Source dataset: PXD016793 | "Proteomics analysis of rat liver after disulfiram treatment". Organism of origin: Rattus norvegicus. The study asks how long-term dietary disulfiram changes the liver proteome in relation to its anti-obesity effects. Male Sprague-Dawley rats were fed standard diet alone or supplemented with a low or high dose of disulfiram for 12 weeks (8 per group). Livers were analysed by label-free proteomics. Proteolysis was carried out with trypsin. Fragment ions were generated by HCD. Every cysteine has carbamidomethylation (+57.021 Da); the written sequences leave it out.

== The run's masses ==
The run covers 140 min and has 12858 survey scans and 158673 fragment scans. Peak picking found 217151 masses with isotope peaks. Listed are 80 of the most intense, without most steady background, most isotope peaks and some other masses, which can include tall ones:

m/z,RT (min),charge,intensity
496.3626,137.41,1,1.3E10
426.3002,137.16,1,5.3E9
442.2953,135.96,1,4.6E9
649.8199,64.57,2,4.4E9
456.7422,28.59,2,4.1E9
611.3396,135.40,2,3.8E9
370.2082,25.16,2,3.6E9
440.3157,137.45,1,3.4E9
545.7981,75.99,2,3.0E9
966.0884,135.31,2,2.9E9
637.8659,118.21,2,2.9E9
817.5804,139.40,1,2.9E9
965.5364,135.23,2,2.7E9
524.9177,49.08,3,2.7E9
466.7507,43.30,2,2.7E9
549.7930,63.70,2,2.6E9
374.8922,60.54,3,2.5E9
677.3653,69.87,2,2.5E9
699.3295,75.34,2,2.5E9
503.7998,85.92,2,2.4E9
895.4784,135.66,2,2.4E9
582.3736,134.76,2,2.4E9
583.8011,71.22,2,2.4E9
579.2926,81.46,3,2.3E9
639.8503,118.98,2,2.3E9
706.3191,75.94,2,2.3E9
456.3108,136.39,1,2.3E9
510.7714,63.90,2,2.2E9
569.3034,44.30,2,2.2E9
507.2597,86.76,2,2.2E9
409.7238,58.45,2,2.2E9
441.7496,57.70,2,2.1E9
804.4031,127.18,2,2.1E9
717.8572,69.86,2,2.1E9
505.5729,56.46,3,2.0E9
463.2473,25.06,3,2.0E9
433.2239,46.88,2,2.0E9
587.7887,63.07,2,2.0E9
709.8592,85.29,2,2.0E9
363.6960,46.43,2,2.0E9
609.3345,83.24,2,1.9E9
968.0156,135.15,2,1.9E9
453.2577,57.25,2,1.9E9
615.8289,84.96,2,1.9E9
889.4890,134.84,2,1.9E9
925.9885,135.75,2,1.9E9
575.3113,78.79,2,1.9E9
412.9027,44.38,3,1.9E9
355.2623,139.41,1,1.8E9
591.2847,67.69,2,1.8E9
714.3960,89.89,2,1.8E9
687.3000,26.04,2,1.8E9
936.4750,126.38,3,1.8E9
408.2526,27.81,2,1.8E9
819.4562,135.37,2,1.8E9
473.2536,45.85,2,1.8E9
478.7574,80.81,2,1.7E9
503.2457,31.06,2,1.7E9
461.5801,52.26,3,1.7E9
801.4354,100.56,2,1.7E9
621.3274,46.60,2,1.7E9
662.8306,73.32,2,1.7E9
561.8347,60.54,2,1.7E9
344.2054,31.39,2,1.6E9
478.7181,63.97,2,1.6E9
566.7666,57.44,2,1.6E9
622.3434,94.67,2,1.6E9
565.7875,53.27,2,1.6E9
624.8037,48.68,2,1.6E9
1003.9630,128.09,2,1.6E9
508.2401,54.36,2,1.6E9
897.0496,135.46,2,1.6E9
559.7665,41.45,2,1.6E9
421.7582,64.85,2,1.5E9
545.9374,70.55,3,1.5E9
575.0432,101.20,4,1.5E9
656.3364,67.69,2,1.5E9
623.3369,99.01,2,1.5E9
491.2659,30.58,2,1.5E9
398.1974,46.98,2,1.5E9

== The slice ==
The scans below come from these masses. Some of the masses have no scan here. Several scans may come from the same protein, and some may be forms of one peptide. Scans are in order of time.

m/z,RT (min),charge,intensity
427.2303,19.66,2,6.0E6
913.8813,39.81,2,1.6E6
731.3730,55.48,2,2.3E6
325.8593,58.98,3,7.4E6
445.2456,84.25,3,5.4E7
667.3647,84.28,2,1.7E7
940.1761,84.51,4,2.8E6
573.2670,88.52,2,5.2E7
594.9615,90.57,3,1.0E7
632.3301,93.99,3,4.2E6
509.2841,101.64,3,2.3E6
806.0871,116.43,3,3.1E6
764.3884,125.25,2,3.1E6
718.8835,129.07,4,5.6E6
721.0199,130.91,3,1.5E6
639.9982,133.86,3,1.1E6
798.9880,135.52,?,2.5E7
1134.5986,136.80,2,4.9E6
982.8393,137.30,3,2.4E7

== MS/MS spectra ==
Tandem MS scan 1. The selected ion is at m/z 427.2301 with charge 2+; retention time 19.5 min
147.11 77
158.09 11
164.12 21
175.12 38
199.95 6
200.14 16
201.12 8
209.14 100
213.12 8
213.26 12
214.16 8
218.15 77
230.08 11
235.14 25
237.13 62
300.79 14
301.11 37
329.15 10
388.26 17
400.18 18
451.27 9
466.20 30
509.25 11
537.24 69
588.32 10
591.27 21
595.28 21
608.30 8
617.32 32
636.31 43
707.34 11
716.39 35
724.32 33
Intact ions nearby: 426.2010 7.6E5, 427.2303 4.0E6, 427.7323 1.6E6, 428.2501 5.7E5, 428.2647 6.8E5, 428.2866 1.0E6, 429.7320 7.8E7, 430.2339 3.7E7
Fragment annotation: 147.11 is y1, 218.15 is y2, 388.26 is y4, 617.32 is y6, 716.39 is y7, 237.13 is b2, 466.20 is b4, 537.24 is b5, 636.31 is b6, 707.34 is b7, 200.14 is y2-H2O, 201.12 is y2-NH3, 209.14 is a2, 509.25 is a5, 230.08 is internal-ND, 301.11 is internal-NDA, 329.15 is internal-VND, 400.18 is internal-VNDA
Possible identities:
- HVNDAVAK: 99%
Protein: Succinate-semialdehyde dehydrogenase, mitochondrial (Aldh5a1, P51650)

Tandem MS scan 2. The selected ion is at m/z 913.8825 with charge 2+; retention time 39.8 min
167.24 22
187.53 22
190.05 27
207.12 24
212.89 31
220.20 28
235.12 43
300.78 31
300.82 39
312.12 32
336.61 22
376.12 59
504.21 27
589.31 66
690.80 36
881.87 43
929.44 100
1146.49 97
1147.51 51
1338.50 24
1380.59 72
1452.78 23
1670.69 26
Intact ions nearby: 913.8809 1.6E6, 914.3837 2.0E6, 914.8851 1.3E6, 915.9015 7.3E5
Fragment annotation: 589.31 is y6, 929.44 is y10, 1146.49 is y12, 1380.59 is y14, 690.80 is y14++, 190.05 is b1, 376.12 is b3, 312.12 is b3-CH4SO, 207.12 is internal-PH-CO, 235.12 is internal-PH
Possible identities:
- [+42.0106]-M[+15.9949]EGAPHGCPGADSAQAGR: 90%
Protein: Cytosolic Fe-S cluster assembly factor NUBP1 (Nubp1, Q5I0L4)

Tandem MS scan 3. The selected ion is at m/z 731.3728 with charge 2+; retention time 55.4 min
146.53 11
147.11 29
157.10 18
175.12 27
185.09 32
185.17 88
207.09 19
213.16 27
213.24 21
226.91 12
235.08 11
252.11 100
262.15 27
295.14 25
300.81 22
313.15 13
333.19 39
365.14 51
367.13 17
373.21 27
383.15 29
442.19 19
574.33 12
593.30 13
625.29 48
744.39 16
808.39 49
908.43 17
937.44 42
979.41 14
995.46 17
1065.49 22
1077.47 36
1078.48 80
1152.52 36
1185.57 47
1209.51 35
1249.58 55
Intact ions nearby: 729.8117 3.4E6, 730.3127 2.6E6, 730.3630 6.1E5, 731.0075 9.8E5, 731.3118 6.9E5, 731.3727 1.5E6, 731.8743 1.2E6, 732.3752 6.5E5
Fragment annotation: 175.12 is y1, 262.15 is y2, 333.19 is y3, 574.33 is y5, 808.39 is y7, 937.44 is y8, 1065.49 is y9, 1152.52 is y10, 1249.58 is y11, 625.29 is y11++, 213.16 is b2, 744.39 is y7-CH4SO, 593.30 is y11-CH4SO++, 185.17 is a2, 295.14 is internal-PSQ-H2O, 313.15 is internal-PSQ, 442.19 is internal-PSQE
Possible identities:
- VIPSQESM[+15.9949]QLASR: 99%
Protein: Esterase OVCA2 (Ovca2, A6HGP6)

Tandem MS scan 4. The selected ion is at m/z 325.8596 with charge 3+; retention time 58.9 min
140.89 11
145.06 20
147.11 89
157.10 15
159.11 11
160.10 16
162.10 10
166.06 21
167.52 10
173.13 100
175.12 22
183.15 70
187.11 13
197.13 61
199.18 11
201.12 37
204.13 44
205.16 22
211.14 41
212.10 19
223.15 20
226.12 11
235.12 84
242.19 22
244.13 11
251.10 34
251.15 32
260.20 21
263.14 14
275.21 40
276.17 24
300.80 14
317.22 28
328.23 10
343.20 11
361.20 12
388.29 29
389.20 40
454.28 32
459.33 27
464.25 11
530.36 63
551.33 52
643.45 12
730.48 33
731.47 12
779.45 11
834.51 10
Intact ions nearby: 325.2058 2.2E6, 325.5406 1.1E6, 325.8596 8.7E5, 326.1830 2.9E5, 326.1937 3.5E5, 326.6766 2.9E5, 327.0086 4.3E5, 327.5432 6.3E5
Fragment annotation: 147.11 is y1, 204.13 is y2, 317.22 is y3, 159.11 is y3++, 454.28 is y4, 551.33 is y5, 276.17 is y5++, 779.45 is y7, 197.13 is b2, 187.11 is y2-NH3
Possible identities:
- VPLDPHIGK: 99%
Protein: Cytosolic Fe-S cluster assembly factor NUBP1 (Nubp1, Q5I0L4)

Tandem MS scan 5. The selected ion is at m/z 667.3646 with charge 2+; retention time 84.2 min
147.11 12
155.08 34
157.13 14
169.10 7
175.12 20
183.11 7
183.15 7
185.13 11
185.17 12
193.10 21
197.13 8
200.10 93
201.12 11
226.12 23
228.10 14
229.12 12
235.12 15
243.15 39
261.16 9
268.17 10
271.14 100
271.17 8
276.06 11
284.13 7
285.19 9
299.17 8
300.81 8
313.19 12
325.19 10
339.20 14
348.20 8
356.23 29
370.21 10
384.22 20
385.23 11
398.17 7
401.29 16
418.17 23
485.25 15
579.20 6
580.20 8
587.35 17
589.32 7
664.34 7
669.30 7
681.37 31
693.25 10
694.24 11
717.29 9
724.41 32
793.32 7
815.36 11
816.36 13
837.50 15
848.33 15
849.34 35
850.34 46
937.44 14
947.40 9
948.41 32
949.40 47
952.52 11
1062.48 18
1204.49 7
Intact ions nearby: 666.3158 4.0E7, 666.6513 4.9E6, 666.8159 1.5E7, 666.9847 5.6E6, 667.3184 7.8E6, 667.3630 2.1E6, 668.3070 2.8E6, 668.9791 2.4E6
Fragment annotation: 175.12 is y1, 401.29 is y3, 587.35 is y5, 724.41 is y6, 837.50 is y7, 952.52 is y8, 589.32 is y11++, 271.17 is y2-NH3
Possible identities:
- VGGPADLHADLLR: 90%
Protein: Succinate-semialdehyde dehydrogenase, mitochondrial (Aldh5a1, P51650)

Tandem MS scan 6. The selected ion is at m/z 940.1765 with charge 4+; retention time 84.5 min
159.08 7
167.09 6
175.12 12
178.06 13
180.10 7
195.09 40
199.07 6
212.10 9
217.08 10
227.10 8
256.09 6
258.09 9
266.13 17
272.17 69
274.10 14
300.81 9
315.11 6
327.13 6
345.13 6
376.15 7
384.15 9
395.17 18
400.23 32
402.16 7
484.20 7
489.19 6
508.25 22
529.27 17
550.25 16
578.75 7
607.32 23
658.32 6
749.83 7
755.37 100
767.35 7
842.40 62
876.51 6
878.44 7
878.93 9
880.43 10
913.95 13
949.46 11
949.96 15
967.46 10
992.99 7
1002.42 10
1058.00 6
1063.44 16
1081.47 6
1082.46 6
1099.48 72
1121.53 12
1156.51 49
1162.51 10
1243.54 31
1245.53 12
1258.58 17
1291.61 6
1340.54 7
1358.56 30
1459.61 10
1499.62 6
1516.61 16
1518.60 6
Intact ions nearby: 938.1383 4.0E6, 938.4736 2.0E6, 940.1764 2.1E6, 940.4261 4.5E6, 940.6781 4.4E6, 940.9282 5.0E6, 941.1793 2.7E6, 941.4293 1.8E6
Fragment annotation: 175.12 is y1, 272.17 is y2, 400.23 is y3, 529.27 is y4, 658.32 is y5, 755.37 is y6, 842.40 is y7, 1002.42 is y8, 1099.48 is y9, 550.25 is y9++, 1156.51 is y10, 578.75 is y10++, 1243.54 is y11, 1358.56 is y12, 1459.61 is y13, 1516.61 is y14, 195.09 is b2, 266.13 is b3, 395.17 is b4, 508.25 is b5, 607.32 is b6, 767.35 is b7, 880.43 is b8, 967.46 is b9, 1121.53 is b11, 1258.58 is b12, 878.44 is b17++, 913.95 is b18++, 949.46 is b19++, 992.99 is b20++, 1081.47 is y9-H2O, 1082.46 is y9-NH3, 1340.54 is y12-H2O, 1499.62 is y14-NH3, 749.83 is y14-H2O++, 167.09 is a2, 159.08 is internal-AS, 199.07 is internal-SE-H2O, 217.08 is internal-SE, 227.10 is internal-PE, 256.09 is internal-SEG-H2O, 258.09 is internal-PC, 274.10 is internal-SEG, 315.11 is internal-GPC, 484.20 is internal-PEEQ, 949.96 is b19++ isotope
Possible identities:
- GHAELVCLSGPHPVTEAAASEGAGTDSGPCSPEEQPR: 99%
Protein: Esterase OVCA2 (Ovca2, A6HGP6)

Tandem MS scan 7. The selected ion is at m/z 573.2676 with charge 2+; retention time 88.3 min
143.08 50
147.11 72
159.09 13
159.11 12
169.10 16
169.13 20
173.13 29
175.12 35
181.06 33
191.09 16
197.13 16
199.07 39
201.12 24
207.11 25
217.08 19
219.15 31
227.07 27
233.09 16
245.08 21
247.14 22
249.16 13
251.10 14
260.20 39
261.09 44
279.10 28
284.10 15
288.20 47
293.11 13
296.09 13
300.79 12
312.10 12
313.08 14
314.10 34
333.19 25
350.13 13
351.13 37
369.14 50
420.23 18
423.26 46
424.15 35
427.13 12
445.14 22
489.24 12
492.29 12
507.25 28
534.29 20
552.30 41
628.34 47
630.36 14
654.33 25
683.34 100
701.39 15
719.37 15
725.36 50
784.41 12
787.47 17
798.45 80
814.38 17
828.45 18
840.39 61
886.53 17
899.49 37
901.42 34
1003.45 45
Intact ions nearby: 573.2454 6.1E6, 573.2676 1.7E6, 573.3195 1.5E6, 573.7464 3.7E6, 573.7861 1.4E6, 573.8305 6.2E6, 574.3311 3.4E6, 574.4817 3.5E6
Fragment annotation: 147.11 is y1, 333.19 is y2, 420.23 is y3, 507.25 is y4, 654.33 is y5, 725.36 is y6, 840.39 is y7, 1003.45 is y8, 143.08 is b2, 489.24 is y4-H2O, 350.13 is internal-AYD, 159.09 is Imm-W
Possible identities:
- AAYDAFSSWK: 99%
Protein: Succinate-semialdehyde dehydrogenase, mitochondrial (Aldh5a1, P51650)

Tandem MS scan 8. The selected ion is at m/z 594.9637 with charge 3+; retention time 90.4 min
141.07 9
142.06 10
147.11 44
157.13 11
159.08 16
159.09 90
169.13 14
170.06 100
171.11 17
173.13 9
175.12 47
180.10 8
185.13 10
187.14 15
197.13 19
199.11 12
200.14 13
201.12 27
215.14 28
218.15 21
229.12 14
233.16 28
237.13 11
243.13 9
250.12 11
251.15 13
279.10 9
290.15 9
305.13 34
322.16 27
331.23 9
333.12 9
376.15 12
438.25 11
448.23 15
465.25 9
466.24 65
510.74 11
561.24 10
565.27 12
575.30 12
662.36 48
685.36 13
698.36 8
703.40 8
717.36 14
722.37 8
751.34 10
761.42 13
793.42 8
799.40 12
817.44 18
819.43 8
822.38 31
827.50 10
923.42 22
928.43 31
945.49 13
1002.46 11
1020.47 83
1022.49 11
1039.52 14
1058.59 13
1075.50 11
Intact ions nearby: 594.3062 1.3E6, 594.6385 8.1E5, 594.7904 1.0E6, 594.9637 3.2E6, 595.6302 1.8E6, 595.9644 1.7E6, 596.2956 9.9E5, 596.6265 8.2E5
Fragment annotation: 147.11 is y1, 218.15 is y2, 331.23 is y3, 575.30 is y5, 703.40 is y6, 817.44 is y7, 945.49 is y8, 1058.59 is y9, 717.36 is y12++, 200.14 is y2-H2O, 201.12 is y2-NH3, 685.36 is y12-CH4SO++, 322.16 is a2, 376.15 is internal-DLM[+15.9949], 159.09 is Imm-W
Possible identities:
- WYDLM[+15.9949]IQNKDELAK: 99%
Protein: Succinate-semialdehyde dehydrogenase, mitochondrial (Aldh5a1, P51650)

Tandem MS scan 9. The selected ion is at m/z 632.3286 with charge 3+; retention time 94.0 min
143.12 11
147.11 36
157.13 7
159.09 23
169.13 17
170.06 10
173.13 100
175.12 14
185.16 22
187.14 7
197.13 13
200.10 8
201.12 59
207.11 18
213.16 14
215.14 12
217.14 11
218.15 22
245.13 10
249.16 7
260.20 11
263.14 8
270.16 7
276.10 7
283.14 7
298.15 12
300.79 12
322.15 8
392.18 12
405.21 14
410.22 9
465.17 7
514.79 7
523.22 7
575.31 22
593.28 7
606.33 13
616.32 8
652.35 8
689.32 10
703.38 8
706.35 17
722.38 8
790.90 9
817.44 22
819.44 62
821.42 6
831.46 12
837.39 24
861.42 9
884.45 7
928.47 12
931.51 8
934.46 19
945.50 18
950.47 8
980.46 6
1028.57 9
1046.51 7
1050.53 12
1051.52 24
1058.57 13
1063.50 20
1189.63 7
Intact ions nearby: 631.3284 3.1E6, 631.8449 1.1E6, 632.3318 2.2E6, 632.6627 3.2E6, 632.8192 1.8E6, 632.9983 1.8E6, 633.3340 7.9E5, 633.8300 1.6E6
Against scan 8, this peptide measures about 112.09 Da heavier. Recurring here: that scan's y1, y2, y5, y7, y8 and y9.
Fragment annotation: 147.11 is y1, 218.15 is y2, 575.31 is y5, 817.44 is y7, 945.50 is y8, 1058.57 is y9, 1189.63 is y10, 790.90 is y13++, 593.28 is b4, 706.35 is b5, 837.39 is b6, 950.47 is b7, 201.12 is y2-NH3, 928.47 is y8-NH3, 298.15 is b2-NH3, 689.32 is b5-NH3, 392.18 is internal-YDL, 465.17 is internal-WYD, 523.22 is internal-YDLM, 159.09 is Imm-W
Possible identities:
- KWYDLMIQNKDELAK: 99%
Protein: Succinate-semialdehyde dehydrogenase, mitochondrial (Aldh5a1, P51650)

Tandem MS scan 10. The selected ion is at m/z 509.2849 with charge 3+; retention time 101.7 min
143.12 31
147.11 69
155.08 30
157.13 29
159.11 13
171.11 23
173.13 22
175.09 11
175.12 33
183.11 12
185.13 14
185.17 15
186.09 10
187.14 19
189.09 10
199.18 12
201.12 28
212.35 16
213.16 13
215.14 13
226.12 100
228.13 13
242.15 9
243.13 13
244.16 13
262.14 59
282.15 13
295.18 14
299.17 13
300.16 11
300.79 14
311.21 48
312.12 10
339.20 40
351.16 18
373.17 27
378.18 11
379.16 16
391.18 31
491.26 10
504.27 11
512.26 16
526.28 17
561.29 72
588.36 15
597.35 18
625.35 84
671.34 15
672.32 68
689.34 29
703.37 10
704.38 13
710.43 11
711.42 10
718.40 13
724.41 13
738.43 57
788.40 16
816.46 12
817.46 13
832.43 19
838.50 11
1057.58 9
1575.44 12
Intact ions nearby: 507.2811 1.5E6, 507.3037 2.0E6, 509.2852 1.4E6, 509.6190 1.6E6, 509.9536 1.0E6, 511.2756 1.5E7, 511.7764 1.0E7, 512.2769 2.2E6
Fragment annotation: 147.11 is y1, 262.14 is y2, 391.18 is y3, 504.27 is y4, 561.29 is y5, 689.34 is y6, 1057.58 is y10, 185.13 is b2, 526.28 is b5, 625.35 is b6, 738.43 is b7, 373.17 is y3-H2O, 671.34 is y6-H2O, 672.32 is y6-NH3, 157.13 is a2, 597.35 is a6, 710.43 is a7, 143.12 is internal-GL-CO, 171.11 is internal-GL, 185.17 is internal-VL-CO, 186.09 is internal-QG, 213.16 is internal-VL, 215.14 is internal-LE-CO, 228.13 is internal-VQ, 243.13 is internal-LE, 282.15 is internal-GLE-H2O, 299.17 is internal-QGL, 300.16 is internal-GLE
Possible identities:
- LAFHGVLVQGLEDK: 99%
Protein: Selenocysteine-specific elongation factor (Eefsec, A0A8I6AN39)

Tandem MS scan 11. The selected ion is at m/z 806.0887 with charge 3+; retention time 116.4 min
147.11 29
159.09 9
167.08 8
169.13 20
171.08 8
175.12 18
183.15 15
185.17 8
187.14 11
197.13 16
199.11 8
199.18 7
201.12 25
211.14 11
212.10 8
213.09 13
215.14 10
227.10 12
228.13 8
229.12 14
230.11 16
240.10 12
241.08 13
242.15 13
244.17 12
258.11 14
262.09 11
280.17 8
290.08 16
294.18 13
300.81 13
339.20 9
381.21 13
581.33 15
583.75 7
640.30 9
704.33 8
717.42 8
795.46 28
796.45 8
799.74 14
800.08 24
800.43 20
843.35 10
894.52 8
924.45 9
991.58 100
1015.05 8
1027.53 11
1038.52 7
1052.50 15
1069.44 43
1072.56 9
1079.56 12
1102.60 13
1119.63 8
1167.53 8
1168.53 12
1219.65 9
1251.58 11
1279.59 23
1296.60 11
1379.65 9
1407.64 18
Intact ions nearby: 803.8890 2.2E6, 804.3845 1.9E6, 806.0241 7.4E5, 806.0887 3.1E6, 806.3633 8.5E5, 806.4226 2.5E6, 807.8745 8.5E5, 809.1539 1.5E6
Fragment annotation: 147.11 is y1, 294.18 is y2, 381.21 is y3, 581.33 is y5, 795.46 is y7, 894.52 is y8, 991.58 is y9, 1119.63 is y10, 1015.05 is y18++, 1079.56 is y19++, 258.11 is b2, 1296.60 is b11, 1102.60 is y10-NH3, 240.10 is b2-H2O, 241.08 is b2-NH3, 843.35 is b7-NH3, 1069.44 is b9-NH3, 583.75 is b10-NH3++, 1279.59 is b11-NH3, 640.30 is b11-NH3++, 1407.64 is b12-NH3, 704.33 is b12-NH3++, 230.11 is a2, 799.74 is precursor-H2O+++, 800.08 is precursor-NH3+++, 169.13 is internal-PV-CO, 183.15 is internal-PI-CO, 187.14 is internal-TL-CO, 197.13 is internal-PV, 199.11 is internal-PE-CO, 201.12 is internal-VT, 211.14 is internal-PI, 215.14 is internal-TL, 227.10 is internal-PE, 242.15 is internal-IQ, 339.20 is internal-PIQ
Possible identities:
- QEESTERPEPIQPVTLSLSFK as its M+1 isotope: 99%
Protein: Selenocysteine-specific elongation factor (Eefsec, A0A8I6AN39)

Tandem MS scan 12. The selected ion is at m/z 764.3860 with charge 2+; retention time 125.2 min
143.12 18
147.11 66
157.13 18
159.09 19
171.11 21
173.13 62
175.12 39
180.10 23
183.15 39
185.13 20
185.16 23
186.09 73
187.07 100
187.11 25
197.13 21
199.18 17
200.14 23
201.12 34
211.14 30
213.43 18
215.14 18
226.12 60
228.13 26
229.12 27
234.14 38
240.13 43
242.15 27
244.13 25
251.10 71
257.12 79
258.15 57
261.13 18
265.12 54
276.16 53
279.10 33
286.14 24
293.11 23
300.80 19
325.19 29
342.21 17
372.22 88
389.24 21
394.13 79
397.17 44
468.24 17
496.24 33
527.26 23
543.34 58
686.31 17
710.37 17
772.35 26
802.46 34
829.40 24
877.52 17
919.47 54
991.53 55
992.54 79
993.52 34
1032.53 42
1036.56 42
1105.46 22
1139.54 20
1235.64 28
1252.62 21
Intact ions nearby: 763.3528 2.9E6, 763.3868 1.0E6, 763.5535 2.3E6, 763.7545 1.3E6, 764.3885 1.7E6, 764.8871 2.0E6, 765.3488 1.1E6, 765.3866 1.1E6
Fragment annotation: 147.11 is y1, 234.14 is y2, 543.34 is y5, 919.47 is y8, 1032.53 is y9, 229.12 is b2, 286.14 is b3, 397.17 is b4, 496.24 is b5, 201.12 is a2, 258.15 is a3
Possible identities:
- EVGE[-18.0106]VLCTDPLVSK: 85%
Protein: Succinate-semialdehyde dehydrogenase, mitochondrial (Aldh5a1, P51650)

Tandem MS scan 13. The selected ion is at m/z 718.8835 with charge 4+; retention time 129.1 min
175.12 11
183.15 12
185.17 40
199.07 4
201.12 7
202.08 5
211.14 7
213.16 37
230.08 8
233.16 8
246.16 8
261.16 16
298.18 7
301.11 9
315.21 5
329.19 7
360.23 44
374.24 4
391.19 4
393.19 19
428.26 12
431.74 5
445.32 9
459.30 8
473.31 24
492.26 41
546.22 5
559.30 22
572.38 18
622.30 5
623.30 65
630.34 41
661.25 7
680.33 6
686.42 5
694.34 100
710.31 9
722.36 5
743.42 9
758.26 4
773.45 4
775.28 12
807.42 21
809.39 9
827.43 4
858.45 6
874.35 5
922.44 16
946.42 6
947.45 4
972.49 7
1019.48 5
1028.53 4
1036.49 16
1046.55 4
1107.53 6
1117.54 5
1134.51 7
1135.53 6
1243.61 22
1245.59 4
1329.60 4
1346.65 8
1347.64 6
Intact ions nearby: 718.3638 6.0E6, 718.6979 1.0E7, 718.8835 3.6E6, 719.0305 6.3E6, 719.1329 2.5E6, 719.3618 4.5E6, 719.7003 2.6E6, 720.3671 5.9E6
Fragment annotation: 175.12 is y1, 391.19 is y3, 710.31 is y6, 809.39 is y7, 946.42 is y8, 1243.61 is y11, 622.30 is y11++, 722.36 is y13++, 827.43 is y15++, 680.33 is b6, 546.22 is y5-NH3
Possible identities:
- GLDHKEPILQSPISLPSLHVFGDTDR as its M+1 isotope: 90%
Protein: Esterase OVCA2 (Ovca2, A6HGP6)

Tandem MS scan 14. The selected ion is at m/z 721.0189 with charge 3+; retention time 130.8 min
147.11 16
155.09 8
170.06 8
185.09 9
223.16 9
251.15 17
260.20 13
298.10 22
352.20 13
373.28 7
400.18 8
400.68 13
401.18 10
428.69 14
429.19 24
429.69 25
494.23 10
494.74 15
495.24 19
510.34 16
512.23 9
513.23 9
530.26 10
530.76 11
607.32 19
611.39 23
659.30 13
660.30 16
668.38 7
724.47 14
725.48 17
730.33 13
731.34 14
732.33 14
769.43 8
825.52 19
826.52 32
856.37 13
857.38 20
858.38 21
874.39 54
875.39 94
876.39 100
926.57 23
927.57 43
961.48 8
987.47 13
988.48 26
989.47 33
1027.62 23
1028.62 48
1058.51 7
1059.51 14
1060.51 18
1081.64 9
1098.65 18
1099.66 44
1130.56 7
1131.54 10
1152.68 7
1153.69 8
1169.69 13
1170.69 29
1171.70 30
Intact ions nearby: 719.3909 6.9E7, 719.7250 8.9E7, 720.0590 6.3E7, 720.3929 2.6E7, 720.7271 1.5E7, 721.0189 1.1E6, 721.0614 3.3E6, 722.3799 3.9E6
Fragment annotation: -
Possible identities: no confident match

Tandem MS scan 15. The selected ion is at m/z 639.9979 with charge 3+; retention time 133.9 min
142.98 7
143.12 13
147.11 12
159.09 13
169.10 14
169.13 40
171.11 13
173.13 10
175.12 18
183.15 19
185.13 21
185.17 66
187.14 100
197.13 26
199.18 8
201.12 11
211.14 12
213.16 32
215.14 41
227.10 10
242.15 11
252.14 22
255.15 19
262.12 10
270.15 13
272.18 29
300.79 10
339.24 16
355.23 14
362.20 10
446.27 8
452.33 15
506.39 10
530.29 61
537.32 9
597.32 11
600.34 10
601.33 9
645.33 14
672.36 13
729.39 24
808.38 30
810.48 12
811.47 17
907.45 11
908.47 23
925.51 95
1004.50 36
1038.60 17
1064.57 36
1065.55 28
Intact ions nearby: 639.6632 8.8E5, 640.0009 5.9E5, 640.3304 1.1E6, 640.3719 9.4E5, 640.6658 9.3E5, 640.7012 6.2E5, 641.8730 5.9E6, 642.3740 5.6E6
Fragment annotation: 147.11 is y1, 362.20 is y4, 530.29 is y6, 645.33 is y7, 808.38 is y8, 907.45 is y9, 1004.50 is y10, 201.12 is y2-NH3, 272.18 is a2, 252.14 is internal-TPA-H2O, 270.15 is internal-TPA, 159.09 is Imm-W
Possible identities:
- WLPTPATFPVYDPASGAK: 90%
Protein: Succinate-semialdehyde dehydrogenase, mitochondrial (Aldh5a1, P51650)

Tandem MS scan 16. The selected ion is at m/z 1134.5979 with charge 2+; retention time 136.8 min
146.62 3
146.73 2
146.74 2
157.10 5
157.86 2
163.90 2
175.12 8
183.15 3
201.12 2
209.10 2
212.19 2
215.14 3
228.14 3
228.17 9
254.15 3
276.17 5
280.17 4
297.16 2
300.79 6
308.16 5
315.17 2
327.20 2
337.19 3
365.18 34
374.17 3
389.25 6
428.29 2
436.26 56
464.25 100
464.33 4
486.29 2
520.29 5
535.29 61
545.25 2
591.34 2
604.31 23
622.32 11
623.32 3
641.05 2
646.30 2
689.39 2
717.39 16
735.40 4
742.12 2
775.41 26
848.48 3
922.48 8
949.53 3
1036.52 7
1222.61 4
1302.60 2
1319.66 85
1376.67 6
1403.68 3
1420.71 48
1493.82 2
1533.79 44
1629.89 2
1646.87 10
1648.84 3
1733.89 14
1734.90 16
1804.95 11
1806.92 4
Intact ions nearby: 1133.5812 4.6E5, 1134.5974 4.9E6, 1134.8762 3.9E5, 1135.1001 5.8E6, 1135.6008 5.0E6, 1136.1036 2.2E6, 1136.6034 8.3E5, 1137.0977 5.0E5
Fragment annotation: 175.12 is y1, 276.17 is y2, 389.25 is y3, 520.29 is y4, 775.41 is y7, 922.48 is y8, 1036.52 is y9, 1222.61 is y10, 1319.66 is y11, 1420.71 is y12, 1533.79 is y13, 1646.87 is y14, 1733.89 is y15, 1804.95 is y16, 209.10 is b2, 308.16 is b3, 365.18 is b4, 464.25 is b5, 535.29 is b6, 622.32 is b7, 735.40 is b8, 848.48 is b9, 949.53 is b10, 1403.68 is y12-NH3, 604.31 is b7-H2O, 717.39 is b8-H2O, 280.17 is a3, 337.19 is a4, 436.26 is a5, 157.10 is internal-VG, 201.12 is internal-SI, 215.14 is internal-IT, 228.14 is internal-GVA, 254.15 is internal-PVG, 315.17 is internal-GVAS, 327.20 is internal-VGVA, 545.25 is internal-PWNF, 1734.90 is y15 isotope
Possible identities:
- [-17.0265]-QPVGVASIITPWNFPSAMITR: 99%
Protein: Succinate-semialdehyde dehydrogenase, mitochondrial (Aldh5a1, P51650)

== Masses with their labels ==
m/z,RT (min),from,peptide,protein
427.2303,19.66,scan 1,HVNDAVAK,Aldh5a1
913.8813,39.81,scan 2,[+42.0106]-M[+15.9949]EGAPHGCPGADSAQAGR,Nubp1
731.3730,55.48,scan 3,VIPSQESM[+15.9949]QLASR,Ovca2
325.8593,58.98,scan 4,VPLDPHIGK,Nubp1
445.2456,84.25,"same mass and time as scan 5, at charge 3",VGGPADLHADLLR,Aldh5a1
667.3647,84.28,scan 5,VGGPADLHADLLR,Aldh5a1
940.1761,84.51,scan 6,GHAELVCLSGPHPVTEAAASEGAGTDSGPCSPEEQPR,Ovca2
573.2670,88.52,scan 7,AAYDAFSSWK,Aldh5a1
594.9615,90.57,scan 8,WYDLM[+15.9949]IQNKDELAK,Aldh5a1
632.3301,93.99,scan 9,KWYDLMIQNKDELAK,Aldh5a1
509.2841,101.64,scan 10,LAFHGVLVQGLEDK,Eefsec
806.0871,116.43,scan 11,QEESTERPEPIQPVTLSLSFK as its M+1 isotope,Eefsec
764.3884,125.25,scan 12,EVGE[-18.0106]VLCTDPLVSK,Aldh5a1
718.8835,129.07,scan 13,GLDHKEPILQSPISLPSLHVFGDTDR as its M+1 isotope,Ovca2
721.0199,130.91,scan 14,unknown,-
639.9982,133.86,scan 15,WLPTPATFPVYDPASGAK,Aldh5a1
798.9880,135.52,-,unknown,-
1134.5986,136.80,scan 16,[-17.0265]-QPVGVASIITPWNFPSAMITR,Aldh5a1
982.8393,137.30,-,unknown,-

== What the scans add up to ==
- Scans 1, 5, 7, 8, 9, 12, 15 and 16: 8 peptides of Succinate-semialdehyde dehydrogenase, mitochondrial (Aldh5a1, P51650). These scans cover residues 36-48, 57-74, 92-101, 114-128, 181-201, 254-267 and 383-390 of its 523 residues.
- Scans 2 and 4: 2 peptides of Cytosolic Fe-S cluster assembly factor NUBP1 (Nubp1, Q5I0L4). These scans cover residues 1-18 and 267-275 of its 320 residues.
- Scans 3, 6 and 13: 3 peptides of Esterase OVCA2 (Ovca2, A6HGP6). These scans cover residues 35-71 and 155-193 of its 227 residues.
- Scans 10 and 11: 2 peptides of Selenocysteine-specific elongation factor (Eefsec, A0A8I6AN39). These scans cover residues 431-444 and 549-569 of its 586 residues.